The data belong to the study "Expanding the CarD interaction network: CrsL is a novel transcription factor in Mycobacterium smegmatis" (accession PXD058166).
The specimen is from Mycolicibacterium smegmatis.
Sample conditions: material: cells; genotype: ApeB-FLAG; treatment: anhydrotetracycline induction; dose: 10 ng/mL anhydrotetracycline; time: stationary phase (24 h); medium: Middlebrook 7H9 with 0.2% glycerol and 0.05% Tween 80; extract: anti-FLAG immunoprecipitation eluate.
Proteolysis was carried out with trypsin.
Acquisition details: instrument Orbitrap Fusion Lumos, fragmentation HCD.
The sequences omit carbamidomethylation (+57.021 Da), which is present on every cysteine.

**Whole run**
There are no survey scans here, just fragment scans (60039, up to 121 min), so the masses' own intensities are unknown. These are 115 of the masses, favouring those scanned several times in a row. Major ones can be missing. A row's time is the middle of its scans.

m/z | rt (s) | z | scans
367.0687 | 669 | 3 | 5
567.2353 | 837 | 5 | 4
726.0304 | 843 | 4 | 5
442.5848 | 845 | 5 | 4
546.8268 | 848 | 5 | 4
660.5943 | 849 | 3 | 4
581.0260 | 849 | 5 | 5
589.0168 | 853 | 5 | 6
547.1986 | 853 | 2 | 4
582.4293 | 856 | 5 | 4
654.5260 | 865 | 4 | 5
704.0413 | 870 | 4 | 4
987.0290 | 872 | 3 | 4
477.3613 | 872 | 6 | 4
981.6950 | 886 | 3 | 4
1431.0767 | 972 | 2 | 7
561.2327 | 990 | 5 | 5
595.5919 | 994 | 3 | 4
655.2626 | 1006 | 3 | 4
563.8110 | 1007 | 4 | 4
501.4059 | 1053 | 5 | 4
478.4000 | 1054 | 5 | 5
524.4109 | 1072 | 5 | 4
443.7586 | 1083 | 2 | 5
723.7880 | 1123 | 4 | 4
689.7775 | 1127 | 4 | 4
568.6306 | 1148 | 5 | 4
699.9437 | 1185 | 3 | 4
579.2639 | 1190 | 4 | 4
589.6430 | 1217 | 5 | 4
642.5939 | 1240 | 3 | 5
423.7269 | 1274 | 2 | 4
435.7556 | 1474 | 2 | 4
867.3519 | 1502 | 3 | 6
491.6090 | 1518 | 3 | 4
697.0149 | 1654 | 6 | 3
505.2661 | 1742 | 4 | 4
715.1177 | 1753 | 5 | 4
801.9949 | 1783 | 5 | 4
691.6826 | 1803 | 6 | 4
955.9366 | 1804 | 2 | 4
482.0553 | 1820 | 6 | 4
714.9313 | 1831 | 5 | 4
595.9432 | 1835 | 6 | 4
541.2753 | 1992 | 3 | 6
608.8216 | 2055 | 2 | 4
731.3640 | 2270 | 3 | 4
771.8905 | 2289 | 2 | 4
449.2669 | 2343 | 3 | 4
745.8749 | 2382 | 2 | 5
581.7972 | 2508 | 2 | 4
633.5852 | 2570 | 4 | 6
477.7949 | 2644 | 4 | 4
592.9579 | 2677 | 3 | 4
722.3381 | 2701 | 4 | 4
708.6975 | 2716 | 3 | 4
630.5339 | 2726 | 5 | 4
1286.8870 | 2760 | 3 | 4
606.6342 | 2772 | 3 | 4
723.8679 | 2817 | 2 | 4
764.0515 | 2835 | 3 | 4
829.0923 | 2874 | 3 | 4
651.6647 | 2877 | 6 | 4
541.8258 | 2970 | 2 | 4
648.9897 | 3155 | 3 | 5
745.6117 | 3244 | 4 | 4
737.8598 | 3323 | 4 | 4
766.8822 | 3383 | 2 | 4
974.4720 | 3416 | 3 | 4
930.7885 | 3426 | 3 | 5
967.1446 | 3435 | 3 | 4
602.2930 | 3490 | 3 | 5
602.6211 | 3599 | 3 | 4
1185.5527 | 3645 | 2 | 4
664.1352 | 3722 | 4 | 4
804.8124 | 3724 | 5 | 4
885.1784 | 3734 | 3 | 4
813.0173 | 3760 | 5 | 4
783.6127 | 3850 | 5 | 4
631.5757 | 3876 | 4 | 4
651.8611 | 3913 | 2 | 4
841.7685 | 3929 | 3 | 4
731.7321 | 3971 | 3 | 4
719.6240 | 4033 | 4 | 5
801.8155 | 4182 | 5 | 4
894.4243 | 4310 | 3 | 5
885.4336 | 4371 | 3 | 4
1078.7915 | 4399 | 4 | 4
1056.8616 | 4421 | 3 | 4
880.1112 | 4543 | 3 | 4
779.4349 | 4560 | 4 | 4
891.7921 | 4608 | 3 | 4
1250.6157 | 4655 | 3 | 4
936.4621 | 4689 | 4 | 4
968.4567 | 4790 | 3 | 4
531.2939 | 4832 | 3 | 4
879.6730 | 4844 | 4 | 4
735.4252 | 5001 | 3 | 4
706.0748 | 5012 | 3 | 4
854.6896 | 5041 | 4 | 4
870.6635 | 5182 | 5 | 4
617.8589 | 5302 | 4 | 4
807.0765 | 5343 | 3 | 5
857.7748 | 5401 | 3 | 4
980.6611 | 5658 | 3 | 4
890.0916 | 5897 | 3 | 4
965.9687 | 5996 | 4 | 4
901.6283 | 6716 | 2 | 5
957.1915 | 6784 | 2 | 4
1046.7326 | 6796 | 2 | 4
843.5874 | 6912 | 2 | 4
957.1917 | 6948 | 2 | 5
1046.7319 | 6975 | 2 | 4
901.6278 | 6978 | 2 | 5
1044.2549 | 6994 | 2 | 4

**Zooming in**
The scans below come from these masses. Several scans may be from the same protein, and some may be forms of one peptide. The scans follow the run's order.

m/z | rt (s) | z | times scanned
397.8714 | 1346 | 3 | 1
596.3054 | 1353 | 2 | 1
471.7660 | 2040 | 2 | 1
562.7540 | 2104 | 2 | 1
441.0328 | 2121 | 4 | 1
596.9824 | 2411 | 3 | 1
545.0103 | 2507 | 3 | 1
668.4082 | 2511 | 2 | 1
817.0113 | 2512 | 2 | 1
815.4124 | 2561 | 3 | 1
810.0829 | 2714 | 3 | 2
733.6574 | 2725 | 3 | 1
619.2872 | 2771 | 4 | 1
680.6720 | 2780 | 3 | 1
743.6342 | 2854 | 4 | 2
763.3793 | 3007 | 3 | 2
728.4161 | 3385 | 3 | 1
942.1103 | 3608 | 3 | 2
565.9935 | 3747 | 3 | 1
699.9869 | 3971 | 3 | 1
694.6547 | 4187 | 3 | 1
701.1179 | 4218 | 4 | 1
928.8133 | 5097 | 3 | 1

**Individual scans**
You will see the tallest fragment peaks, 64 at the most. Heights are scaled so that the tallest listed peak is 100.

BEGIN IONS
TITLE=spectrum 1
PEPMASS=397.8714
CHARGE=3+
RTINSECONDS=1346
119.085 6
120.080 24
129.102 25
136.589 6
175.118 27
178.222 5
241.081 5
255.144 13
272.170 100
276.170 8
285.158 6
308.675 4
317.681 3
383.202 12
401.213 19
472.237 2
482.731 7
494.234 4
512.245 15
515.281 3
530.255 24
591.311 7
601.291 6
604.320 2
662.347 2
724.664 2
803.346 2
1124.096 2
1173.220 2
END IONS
Annotated peaks: y1 175.118; y2 272.170; y2^2 136.589; y3 401.213; y4 530.255; y5 601.291; y7 803.346; b2 276.170; b5 591.311; b6 662.347; y2-NH3 255.144; y3-H2O 383.202; y4-H2O 512.245; F immonium 120.080
Likeliest peptide: FKLSDAEEPR, probability 0.98

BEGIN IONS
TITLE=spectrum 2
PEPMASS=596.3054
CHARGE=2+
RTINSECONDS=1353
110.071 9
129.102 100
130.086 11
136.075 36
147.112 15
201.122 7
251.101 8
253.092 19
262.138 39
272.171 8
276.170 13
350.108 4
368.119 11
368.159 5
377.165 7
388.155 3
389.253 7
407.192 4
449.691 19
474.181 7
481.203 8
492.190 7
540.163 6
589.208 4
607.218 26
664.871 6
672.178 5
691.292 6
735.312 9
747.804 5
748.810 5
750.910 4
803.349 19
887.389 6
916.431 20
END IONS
Same neutral mass as scan 1, in a different charge state and at about the same time. Shared peaks include that scan's b2, y2 and y7.
Annotated peaks: y2 272.171; y7 803.349; y8 916.431; b2 276.170; b3 389.253
Likeliest peptide: FKLSDAEEPR, probability 0.90

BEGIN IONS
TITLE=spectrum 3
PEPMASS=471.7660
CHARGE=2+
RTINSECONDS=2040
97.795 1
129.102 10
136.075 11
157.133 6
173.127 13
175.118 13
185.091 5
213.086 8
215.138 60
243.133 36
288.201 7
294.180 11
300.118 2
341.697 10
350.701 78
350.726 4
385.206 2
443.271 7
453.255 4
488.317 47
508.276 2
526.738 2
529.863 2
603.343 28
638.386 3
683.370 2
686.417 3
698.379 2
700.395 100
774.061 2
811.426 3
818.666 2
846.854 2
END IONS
Annotated peaks: y1 175.118; y2 288.201; y4 488.317; y5 603.343; y6 700.395; y6^2 350.701; b2 243.133; y6-NH3 683.370; y6-H2O^2 341.697; y7-H2O 811.426; a2 215.138; int PD-CO 185.091; int PD 213.086; int PDS 300.118
Likeliest peptide: IEPDSILR, probability 0.98

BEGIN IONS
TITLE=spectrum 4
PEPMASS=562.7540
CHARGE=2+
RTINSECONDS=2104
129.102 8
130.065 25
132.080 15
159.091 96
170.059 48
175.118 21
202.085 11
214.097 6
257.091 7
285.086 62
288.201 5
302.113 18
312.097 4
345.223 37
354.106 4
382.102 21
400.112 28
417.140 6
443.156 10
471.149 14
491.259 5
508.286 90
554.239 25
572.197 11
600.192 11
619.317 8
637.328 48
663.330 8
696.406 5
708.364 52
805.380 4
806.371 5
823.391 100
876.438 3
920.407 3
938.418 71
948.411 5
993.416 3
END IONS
Annotated peaks: y1 175.118; y2 288.201; y3 345.223; y4 508.286; y5 637.328; y6 708.364; y7 823.391; y8 938.418; b2 302.113; b3 417.140; y4-NH3 491.259; y5-H2O 619.317; y7-H2O 805.380; y7-NH3 806.371; y8-H2O 920.407; precursor-NH3^2 554.239; W immonium 159.091
Likeliest peptide: WDDAEYGLR, probability 0.99

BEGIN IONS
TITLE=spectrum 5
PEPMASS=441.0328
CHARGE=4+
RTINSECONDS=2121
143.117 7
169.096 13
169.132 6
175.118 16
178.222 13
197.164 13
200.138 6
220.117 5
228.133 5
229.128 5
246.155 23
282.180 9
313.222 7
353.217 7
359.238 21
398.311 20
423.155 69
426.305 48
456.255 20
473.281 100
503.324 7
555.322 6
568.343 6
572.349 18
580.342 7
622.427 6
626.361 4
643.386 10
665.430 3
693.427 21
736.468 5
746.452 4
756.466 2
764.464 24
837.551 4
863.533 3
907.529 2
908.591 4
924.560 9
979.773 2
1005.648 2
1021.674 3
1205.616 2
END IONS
Annotated peaks: y1 175.118; y2 246.155; y3 359.238; y4 473.281; y5 572.349; y6 643.386; y7 756.466; y9 924.560; b3 313.222; b4 426.305; b6 622.427; b8 837.551; b10 1005.648; b10^2 503.324; y2-NH3 229.128; y4-NH3 456.255; y5-NH3 555.322; y6-NH3 626.361; y9-NH3 907.529; b14-NH3^2 693.427; a4 398.311; int PA 169.096; int NL-CO 200.138; int NL 228.133; int AIP 282.180; int PAIA 353.217; int PVSKPA 580.342
Likeliest peptide: KIAIPVSKPAIAVNLAR, probability 0.99

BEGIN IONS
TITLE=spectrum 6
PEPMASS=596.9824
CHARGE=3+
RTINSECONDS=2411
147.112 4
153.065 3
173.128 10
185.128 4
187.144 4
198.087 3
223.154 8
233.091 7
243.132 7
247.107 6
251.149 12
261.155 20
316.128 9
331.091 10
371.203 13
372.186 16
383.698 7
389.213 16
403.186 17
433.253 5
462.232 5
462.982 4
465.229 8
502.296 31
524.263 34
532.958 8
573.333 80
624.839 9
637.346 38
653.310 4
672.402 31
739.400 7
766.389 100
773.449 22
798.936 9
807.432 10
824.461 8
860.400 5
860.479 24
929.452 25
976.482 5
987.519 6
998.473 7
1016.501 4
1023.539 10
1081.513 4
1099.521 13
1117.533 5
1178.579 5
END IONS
Annotated peaks: y1 147.112; y2 261.155; y3 389.213; y4 502.296; y5 573.333; y6 672.402; y7 773.449; y8 860.479; y9 1023.539; b2 251.149; b4 524.263; b5 637.346; b6 766.389; b6^2 383.698; b7 929.452; b7^2 465.229; b9 1117.533; y3-H2O 371.203; y3-NH3 372.186; b8-H2O 998.473; b9-H2O 1099.521; a2 223.154; int AI 185.128; int LE 243.132
Likeliest peptide: HLLCLEYSTVAIQNK, probability 0.99

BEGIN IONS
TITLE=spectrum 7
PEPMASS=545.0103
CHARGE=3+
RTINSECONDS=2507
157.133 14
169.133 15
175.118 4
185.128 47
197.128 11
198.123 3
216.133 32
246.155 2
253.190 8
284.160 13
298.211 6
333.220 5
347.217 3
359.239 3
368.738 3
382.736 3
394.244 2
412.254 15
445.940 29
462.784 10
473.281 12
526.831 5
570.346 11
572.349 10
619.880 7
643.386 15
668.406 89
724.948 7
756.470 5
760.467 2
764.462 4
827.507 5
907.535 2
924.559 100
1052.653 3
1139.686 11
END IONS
Compared with scan 5, this peptide measures about 128.09 Da lighter. The peaks in common include that scan's y1, y2, y3, y4, y5, y6, y7 and y9. Shifted by that mass: that scan's b3 to 185.128 (b2 here), b4 to 298.211 (b3 here).
Annotated peaks: y1 175.118; y2 246.155; y3 359.239; y4 473.281; y5 572.349; y6 643.386; y7 756.470; y8 827.507; y9 924.559; y9^2 462.784; y10 1052.653; y10^2 526.831; y11 1139.686; y11^2 570.346; y12^2 619.880; y13^2 668.406; y13^3 445.940; y14^2 724.948; y15^2 760.467; b2 185.128; b3 298.211; y9-NH3 907.535; a2 157.133; int PV-CO 169.133; int PV 197.128; int SK-H2O 198.123; int SK 216.133; int PVS 284.160; int PVSK 412.254
Likeliest peptide: IAIPVSKPAIAVNLAR, probability 0.99

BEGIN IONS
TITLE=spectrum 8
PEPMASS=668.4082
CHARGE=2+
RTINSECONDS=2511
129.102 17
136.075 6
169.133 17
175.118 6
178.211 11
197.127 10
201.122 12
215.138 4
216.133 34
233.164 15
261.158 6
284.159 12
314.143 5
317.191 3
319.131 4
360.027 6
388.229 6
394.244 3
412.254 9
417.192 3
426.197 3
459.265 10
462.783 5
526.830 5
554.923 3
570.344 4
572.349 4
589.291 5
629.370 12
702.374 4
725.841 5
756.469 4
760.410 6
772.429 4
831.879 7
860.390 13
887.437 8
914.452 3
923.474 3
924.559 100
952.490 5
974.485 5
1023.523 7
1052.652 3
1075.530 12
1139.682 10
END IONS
Compared with scan 7, the neutral mass is about 297.21 Da lighter. Shared peaks include scan 7's y5, y7, y9, y9^2, y10, y10^2, y11 and y11^2.
Annotated peaks: y1 175.118; y5 572.349; y7 756.469; y9 924.559; y9^2 462.783; y10 1052.652; y10^2 526.830; y11 1139.682; y11^2 570.344; b2 197.127; b3 284.159; b4 412.254; b4-H2O 394.244; a2 169.133; int SK 216.133
Likeliest peptide: PVSKPAIAVNLAR, probability 0.99

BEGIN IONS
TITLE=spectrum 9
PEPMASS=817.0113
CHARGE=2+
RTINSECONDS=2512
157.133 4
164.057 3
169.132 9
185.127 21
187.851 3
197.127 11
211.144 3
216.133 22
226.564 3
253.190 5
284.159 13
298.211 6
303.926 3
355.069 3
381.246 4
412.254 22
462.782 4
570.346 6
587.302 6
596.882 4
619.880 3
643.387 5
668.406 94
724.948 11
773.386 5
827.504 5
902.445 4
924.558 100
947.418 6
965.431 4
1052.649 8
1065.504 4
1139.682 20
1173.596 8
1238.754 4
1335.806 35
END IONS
Same neutral mass as scan 7, in a different charge state and at about the same time. The peaks in common include that scan's y9, y9^2, y10, y11, y11^2, y12^2, y13^2 and y14^2.
Annotated peaks: y6 643.387; y8 827.504; y9 924.558; y9^2 462.782; y10 1052.649; y11 1139.682; y11^2 570.346; y12 1238.754; y12^2 619.880; y13 1335.806; y13^2 668.406; y14^2 724.948; b2 185.127; b3 298.211; a2 157.133; int PV-CO 169.132; int PV 197.127; int IP 211.144; int SK 216.133; int PVS 284.159; int AIPV 381.246; int PVSK 412.254
Likeliest peptide: IAIPVSKPAIAVNLAR, probability 0.99

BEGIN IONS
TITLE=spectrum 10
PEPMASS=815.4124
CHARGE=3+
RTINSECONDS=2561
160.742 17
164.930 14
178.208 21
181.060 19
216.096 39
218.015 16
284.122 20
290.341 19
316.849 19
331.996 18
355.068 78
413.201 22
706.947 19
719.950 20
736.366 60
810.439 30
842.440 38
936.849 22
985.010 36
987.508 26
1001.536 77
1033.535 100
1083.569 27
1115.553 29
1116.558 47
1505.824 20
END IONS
Annotated peaks: y14^2 736.366; y16^2 842.440; y19^2 985.010; y20^2 1033.535; b2 216.096; y16-CH4SO^2 810.439; y20-CH4SO^2 1001.536; int PDA 284.122
Likeliest peptide: SQYPDAVVLPGATSLPPASDM[Oxidation]RR, probability 0.60

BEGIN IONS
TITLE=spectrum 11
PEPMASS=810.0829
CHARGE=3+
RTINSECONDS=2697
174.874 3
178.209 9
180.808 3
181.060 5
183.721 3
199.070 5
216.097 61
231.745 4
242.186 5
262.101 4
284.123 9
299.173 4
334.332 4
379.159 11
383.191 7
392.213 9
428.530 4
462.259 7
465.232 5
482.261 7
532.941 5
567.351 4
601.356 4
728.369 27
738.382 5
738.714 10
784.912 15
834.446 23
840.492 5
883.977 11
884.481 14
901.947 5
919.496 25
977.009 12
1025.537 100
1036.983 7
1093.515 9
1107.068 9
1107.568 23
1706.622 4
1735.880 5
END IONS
Annotated peaks: y3 462.259; y8^2 465.232; y14^2 728.369; y15^2 784.912; y16^2 834.446; y17^2 883.977; y18^2 919.496; y19^2 977.009; y20^2 1025.537; y21^2 1107.068; y21^3 738.382; b2 216.097; b3 379.159; b2-NH3 199.070; int PDA 284.123; int PDAV 383.191; int PDAVV 482.261; y21^3+i 738.714; y17^2+i 884.481; y21^2+i 1107.568
Likeliest peptide: SQYPDAVVLPGATSLPPASDMRR, probability 0.90

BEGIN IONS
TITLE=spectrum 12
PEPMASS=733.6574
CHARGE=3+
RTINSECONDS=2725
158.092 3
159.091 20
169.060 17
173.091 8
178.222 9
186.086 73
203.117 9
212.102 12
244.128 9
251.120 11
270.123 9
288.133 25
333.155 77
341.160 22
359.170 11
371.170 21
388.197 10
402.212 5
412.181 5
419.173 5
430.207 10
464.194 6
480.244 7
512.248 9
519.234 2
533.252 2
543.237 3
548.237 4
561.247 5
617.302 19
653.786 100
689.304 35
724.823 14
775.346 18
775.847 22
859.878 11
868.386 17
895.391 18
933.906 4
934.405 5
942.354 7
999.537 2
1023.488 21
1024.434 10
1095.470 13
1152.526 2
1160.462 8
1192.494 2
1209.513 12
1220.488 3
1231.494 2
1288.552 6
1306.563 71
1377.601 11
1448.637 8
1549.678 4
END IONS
Annotated peaks: y4 480.244; y5 617.302; y7 895.391; y8 1024.434; y9 1095.470; y9^2 548.237; y10 1209.513; y11 1306.563; y11^2 653.786; y12 1377.601; y12^2 689.304; y13 1448.637; y13^2 724.823; y14 1549.678; y14^2 775.346; y15^2 868.386; y16^2 933.906; b2 186.086; b3 333.155; b4 464.194; y10-NH3 1192.494; y11-H2O 1288.552; y15-NH3^2 859.878; b2-NH3 169.060; a2 158.092; int TA 173.091; int PN 212.102; int TAA 244.128; int WT-H2O 270.123; int WT 288.133; int WTA-H2O 341.160; int WTA 359.170; int PNAE 412.181; int MWT 419.173; int WTAA 430.207; W immonium 159.091; y14^2+i 775.847; y16^2+i 934.405
Likeliest peptide: ANFMWTAAPNAEYDHDFAK, probability 0.99

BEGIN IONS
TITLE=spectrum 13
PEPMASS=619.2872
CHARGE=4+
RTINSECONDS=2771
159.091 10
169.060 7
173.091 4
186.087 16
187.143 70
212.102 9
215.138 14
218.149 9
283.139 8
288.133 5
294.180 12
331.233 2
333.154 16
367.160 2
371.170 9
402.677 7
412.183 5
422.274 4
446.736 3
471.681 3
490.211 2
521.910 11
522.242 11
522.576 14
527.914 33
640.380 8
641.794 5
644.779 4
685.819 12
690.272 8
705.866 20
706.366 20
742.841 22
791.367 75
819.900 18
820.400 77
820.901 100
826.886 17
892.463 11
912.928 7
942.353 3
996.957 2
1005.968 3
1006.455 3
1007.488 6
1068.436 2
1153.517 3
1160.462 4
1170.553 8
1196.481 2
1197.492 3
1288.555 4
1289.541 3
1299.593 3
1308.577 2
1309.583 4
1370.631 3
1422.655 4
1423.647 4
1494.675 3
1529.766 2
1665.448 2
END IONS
Against scan 12, the neutral mass is about 275.17 Da heavier. The peaks in common include that scan's b2 and b3. Moved by the same mass, divided by the ion's charge: scan 12's y5 to 892.463 (y7 here), y7 to 1170.553 (y9 here), y8 to 1299.593 (y10 here), y9 to 1370.631 (y11 here), y9^2 to 685.819 (y11^2 here).
Annotated peaks: y2 294.180; y3 422.274; y5 640.380; y7 892.463; y7^2 446.736; y8 1007.488; y9 1170.553; y10 1299.593; y11 1370.631; y11^2 685.819; y12^2 742.841; y13^2 791.367; y13^3 527.914; y14^2 826.886; y16^2 912.928; y17^2 1005.968; b2 186.087; b3 333.154; y9-NH3 1153.517; y10-NH3^2 641.794; y17-H2O^2 996.957; b2-NH3 169.060; int APN 283.139; int PNAE 412.183; int MWTA 490.211; int PNAEYD 690.272; W immonium 159.091
Likeliest peptide: ANFMWTAAPNAEYDHDFAKFK, probability 0.99

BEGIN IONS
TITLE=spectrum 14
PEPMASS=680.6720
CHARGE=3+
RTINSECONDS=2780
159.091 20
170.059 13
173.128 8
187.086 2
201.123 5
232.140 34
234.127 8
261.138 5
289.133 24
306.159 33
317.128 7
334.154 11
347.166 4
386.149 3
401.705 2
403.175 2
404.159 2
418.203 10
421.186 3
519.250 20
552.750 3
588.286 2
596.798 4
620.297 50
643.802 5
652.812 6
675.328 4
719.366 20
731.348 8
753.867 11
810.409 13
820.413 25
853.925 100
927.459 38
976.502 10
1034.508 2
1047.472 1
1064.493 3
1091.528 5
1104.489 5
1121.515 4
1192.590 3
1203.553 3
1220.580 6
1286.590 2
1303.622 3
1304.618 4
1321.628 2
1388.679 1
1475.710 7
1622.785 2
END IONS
Annotated peaks: y2 232.140; y3 347.166; y4 418.203; y5 519.250; y6 620.297; y7 719.366; y8 820.413; y10 976.502; y11 1091.528; y14^2 753.867; y15^2 810.409; y16^2 853.925; y17^2 927.459; b2 334.154; b3 421.186; b8 1064.493; b9 1121.515; b10 1220.580; b11 1321.628; b14 1622.785; y8-H2O^2 401.705; b3-H2O 403.175; b8-NH3 1047.472; b9-NH3 1104.489; b9-NH3^2 552.750; b10-NH3 1203.553; b11-H2O 1303.622; b11-NH3^2 652.812; a2 306.159; a10 1192.590; int SL-CO 173.128; int SL 201.123; W immonium 159.091; b11-H2O+i 1304.618
Likeliest peptide: WFSLCRVDGVTVTTADGR, probability 0.99

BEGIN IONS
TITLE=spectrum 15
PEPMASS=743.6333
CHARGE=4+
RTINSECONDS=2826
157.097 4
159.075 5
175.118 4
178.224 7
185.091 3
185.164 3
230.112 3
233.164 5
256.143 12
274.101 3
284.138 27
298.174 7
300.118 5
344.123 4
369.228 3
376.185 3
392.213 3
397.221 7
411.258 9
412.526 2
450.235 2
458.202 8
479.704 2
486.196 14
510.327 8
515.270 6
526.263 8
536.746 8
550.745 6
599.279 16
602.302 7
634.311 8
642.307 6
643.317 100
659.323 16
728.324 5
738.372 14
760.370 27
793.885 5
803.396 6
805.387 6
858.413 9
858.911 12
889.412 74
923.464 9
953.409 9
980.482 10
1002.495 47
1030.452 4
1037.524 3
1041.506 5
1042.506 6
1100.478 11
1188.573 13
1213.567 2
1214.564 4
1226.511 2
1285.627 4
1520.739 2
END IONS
Annotated peaks: y1 175.118; y7 805.387; y9 1041.506; y13^2 738.372; y16^2 923.464; y17^2 980.482; b2 185.091; b3 298.174; b4 411.258; b5 510.327; y14-H2O^2 793.885; y15-NH3^2 858.413; a2 157.097; y15-NH3^2+i 858.911; y9+i 1042.506
Likeliest peptide: SPILVGGQM[Oxidation]LNLQEPSHLHVMGEVVDR, probability 0.90
Likely also present: SDPWIETGSGPWR, 2+, precursor 744.35. Ions: b3 300.118; b4 486.196; y4 515.270; b5 599.279; y5 602.302; y6 659.323; b6 728.324; y7 760.370; y8 889.412; y9 1002.495; y10 1188.573; y11 1285.627

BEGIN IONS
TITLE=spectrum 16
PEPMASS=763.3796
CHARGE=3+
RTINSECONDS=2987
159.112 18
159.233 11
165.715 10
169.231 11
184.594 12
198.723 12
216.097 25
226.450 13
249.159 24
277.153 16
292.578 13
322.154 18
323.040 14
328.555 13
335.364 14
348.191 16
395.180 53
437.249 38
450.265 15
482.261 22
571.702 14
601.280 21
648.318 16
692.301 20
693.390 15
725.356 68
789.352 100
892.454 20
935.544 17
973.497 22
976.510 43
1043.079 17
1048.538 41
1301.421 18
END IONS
Against scan 11, this peptide measures about 140.11 Da lighter. Shared peaks include scan 11's b2. Shifted by that mass, divided by the ion's charge: scan 11's y3 to 322.154 (y2 here), y8^2 to 395.180 (y7^2 here).
Annotated peaks: y2 322.154; y6 692.301; y7 789.352; y7^2 395.180; b2 216.097; b9 973.497; y7-CH4SO 725.356; y12-NH3^2 601.280; int PDAVV 482.261
Likeliest peptide: SQYPDAVVLPGATSLPPASDM[Oxidation]R, probability 0.60

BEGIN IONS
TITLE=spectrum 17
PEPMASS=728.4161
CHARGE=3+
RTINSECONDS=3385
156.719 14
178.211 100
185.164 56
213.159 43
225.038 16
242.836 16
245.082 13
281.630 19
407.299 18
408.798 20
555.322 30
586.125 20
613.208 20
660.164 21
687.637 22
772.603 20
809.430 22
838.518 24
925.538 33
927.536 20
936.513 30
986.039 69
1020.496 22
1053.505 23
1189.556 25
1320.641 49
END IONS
Annotated peaks: y5 555.322; y8 838.518; y9 925.538; y18^2 936.513; y19^2 986.039; b2 213.159; a2 185.164
Likeliest peptide: LVVAALHWDGPVSGLIASHLK, probability 0.90

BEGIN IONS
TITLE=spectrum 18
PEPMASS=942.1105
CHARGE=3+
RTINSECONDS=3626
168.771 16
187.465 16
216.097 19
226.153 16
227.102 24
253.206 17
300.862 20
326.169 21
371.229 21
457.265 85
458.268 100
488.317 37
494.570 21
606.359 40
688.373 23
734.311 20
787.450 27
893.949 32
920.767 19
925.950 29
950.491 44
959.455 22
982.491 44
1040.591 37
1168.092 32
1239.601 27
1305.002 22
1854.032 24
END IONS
Annotated peaks: y4 488.317; y10^2 606.359; y15^2 925.950; y16^2 982.491; b2 216.097; y15-CH4SO^2 893.949; y16-CH4SO^2 950.491
Likeliest peptide: NTDCEQILFM[Oxidation]DDDIRIEPDSILR, probability 0.60

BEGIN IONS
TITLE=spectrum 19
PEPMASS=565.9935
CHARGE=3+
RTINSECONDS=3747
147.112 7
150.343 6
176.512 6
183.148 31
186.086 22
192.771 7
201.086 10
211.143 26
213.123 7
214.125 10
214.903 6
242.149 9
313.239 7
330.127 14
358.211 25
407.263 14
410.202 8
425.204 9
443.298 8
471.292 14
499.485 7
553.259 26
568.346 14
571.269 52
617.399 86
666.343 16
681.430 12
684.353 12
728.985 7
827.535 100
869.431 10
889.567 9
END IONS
Annotated peaks: y1 147.112; y3 407.263; y5 617.399; y7 827.535; b2 242.149; b5 571.269; b6 684.353; b8 869.431; b4-NH3 425.204; b5-H2O 553.259; b6-H2O 666.343; int PL-CO 183.148; int GQ 186.086; int AE 201.086; int PL 211.143; int AEE 330.127; int PLF 358.211; int LPLF 471.292; int PLPLF 568.346; int PLPLFI 681.430
Likeliest peptide: QIAEELGQPLPLFIK, probability 0.99

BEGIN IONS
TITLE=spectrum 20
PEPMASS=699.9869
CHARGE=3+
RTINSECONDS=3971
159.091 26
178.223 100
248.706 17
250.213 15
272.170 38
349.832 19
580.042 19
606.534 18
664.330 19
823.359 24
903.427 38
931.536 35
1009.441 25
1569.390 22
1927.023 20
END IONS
Annotated peaks: y2 272.170; y6 823.359; y7 1009.441; b8 903.427; W immonium 159.091
Likeliest peptide: RVDVDFNGWWMCM[Oxidation]IPR, probability 0.45 or RVDVDFNGWWM[Oxidation]CMIPR, probability 0.40

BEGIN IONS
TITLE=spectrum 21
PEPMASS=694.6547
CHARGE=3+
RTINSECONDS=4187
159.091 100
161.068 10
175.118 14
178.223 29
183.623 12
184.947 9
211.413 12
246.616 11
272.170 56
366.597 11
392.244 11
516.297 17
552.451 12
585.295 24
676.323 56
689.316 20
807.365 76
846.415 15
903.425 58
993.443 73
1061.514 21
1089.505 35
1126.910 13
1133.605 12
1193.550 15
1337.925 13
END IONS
Annotated peaks: y1 175.118; y2 272.170; y4 516.297; y5 676.323; y6 807.365; y7 993.443; b5 585.295; b7 846.415; b8 903.425; b9 1089.505; a9 1061.514; W immonium 159.091
Likeliest peptide: RVDVDFNGWWMCMIPR, probability 0.99

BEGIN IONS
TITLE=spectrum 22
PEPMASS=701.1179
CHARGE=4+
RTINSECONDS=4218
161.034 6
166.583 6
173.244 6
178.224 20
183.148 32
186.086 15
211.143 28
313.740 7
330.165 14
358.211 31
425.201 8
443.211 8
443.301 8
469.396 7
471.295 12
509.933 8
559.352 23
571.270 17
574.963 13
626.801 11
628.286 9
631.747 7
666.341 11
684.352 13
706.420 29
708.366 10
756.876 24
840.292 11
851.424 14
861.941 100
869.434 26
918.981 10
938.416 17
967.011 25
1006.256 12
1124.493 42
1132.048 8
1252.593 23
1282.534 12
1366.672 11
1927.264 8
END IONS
Compared with scan 19, this peptide measures about 1105.48 Da heavier. Shared peaks include that scan's b5, b6 and b8. Moved by the same mass: that scan's y1 to 1252.593 (y10 here).
Annotated peaks: y6 708.366; y8 938.416; y9 1124.493; y10 1252.593; y10^2 626.801; y12^2 756.876; y14^2 861.941; y14^3 574.963; y16^2 967.011; b5 571.270; b6 684.352; b8 869.434; b4-NH3 425.201; b6-H2O 666.341; b8-H2O 851.424; int PL-CO 183.148; int GQ 186.086; int PL 211.143; int PLF 358.211; int IAEE 443.211; int LPLF 471.295
Likeliest peptide: QIAEELGQPLPLFIKWDDAEYGLR, probability 0.90

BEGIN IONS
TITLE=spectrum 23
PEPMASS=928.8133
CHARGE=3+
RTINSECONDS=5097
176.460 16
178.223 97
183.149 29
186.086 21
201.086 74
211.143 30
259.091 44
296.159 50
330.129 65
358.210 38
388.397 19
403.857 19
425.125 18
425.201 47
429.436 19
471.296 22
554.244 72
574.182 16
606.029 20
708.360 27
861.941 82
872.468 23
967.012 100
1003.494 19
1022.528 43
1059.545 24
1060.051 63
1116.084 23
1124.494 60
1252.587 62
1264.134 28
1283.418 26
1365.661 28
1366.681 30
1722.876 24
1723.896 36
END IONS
Compared with scan 22, the neutral mass is about 17.02 Da lighter. The peaks in common include scan 22's y6, y9, y10, y14^2 and y16^2. Shifted by that mass: that scan's b5 to 554.244.
Annotated peaks: y6 708.360; y9 1124.494; y10 1252.587; y11 1365.661; y14 1722.876; y14^2 861.941; y16^2 967.012; y18^2 1059.545; y19^2 1116.084; b3 296.159; b4 425.201; b5 554.244; y17-NH3^2 1022.528; int PL-CO 183.149; int GQ 186.086; int AE 201.086; int PL 211.143; int EE 259.091; int AEE 330.129; int PLF 358.210; int LPLF 471.296
Likeliest peptide: [Gln->pyro-Glu]-QIAEELGQPLPLFIKWDDAEYGLR, probability 0.90

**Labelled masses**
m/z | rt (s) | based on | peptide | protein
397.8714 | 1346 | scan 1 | FKLSDAEEPR | glfT2
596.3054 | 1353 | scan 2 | FKLSDAEEPR | glfT2
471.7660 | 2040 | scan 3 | IEPDSILR | glfT2
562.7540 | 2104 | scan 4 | WDDAEYGLR | glfT2
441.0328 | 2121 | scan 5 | KIAIPVSKPAIAVNLAR | glfT2
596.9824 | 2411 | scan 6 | HLLCLEYSTVAIQNK | glfT2
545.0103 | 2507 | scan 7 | IAIPVSKPAIAVNLAR | glfT2
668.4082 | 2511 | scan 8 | PVSKPAIAVNLAR | glfT2
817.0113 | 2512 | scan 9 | IAIPVSKPAIAVNLAR | glfT2
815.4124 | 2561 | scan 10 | SQYPDAVVLPGATSLPPASDM[Oxidation]RR (uncertain) | glfT2, if the peptide is right
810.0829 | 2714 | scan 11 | SQYPDAVVLPGATSLPPASDMRR | glfT2
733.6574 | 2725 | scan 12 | ANFMWTAAPNAEYDHDFAK | glfT2
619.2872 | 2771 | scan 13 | ANFMWTAAPNAEYDHDFAKFK | glfT2
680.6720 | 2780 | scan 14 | WFSLCRVDGVTVTTADGR | glfT2
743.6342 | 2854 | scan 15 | SPILVGGQM[Oxidation]LNLQEPSHLHVMGEVVDR | glfT2
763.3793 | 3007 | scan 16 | SQYPDAVVLPGATSLPPASDM[Oxidation]R (uncertain) | glfT2, if the peptide is right
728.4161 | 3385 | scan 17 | LVVAALHWDGPVSGLIASHLK | glfT2
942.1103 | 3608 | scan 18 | NTDCEQILFM[Oxidation]DDDIRIEPDSILR (uncertain) | glfT2, if the peptide is right
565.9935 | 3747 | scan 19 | QIAEELGQPLPLFIK | glfT2
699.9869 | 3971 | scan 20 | RVDVDFNGWWMCM[Oxidation]IPR (site uncertain) | glfT2
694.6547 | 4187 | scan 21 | RVDVDFNGWWMCMIPR | glfT2
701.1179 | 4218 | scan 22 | QIAEELGQPLPLFIKWDDAEYGLR | glfT2
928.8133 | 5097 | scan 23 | [Gln->pyro-Glu]-QIAEELGQPLPLFIKWDDAEYGLR | glfT2

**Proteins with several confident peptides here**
- Scans 1, 2, 3, 4, 5, 6, 7, 8, 9, 11, 12, 13, 14, 15, 17, 19, 20, 21, 22 and 23: 16 peptides of Galactofuranosyltransferase GlfT2 (glfT2, A0R628). These scans cover residues 272-279, 289-344, 351-390, 430-450, 455-469, 497-519, 521-537 and 565-582 of its 646 residues. Scans 10, 16 and 18 may belong here too.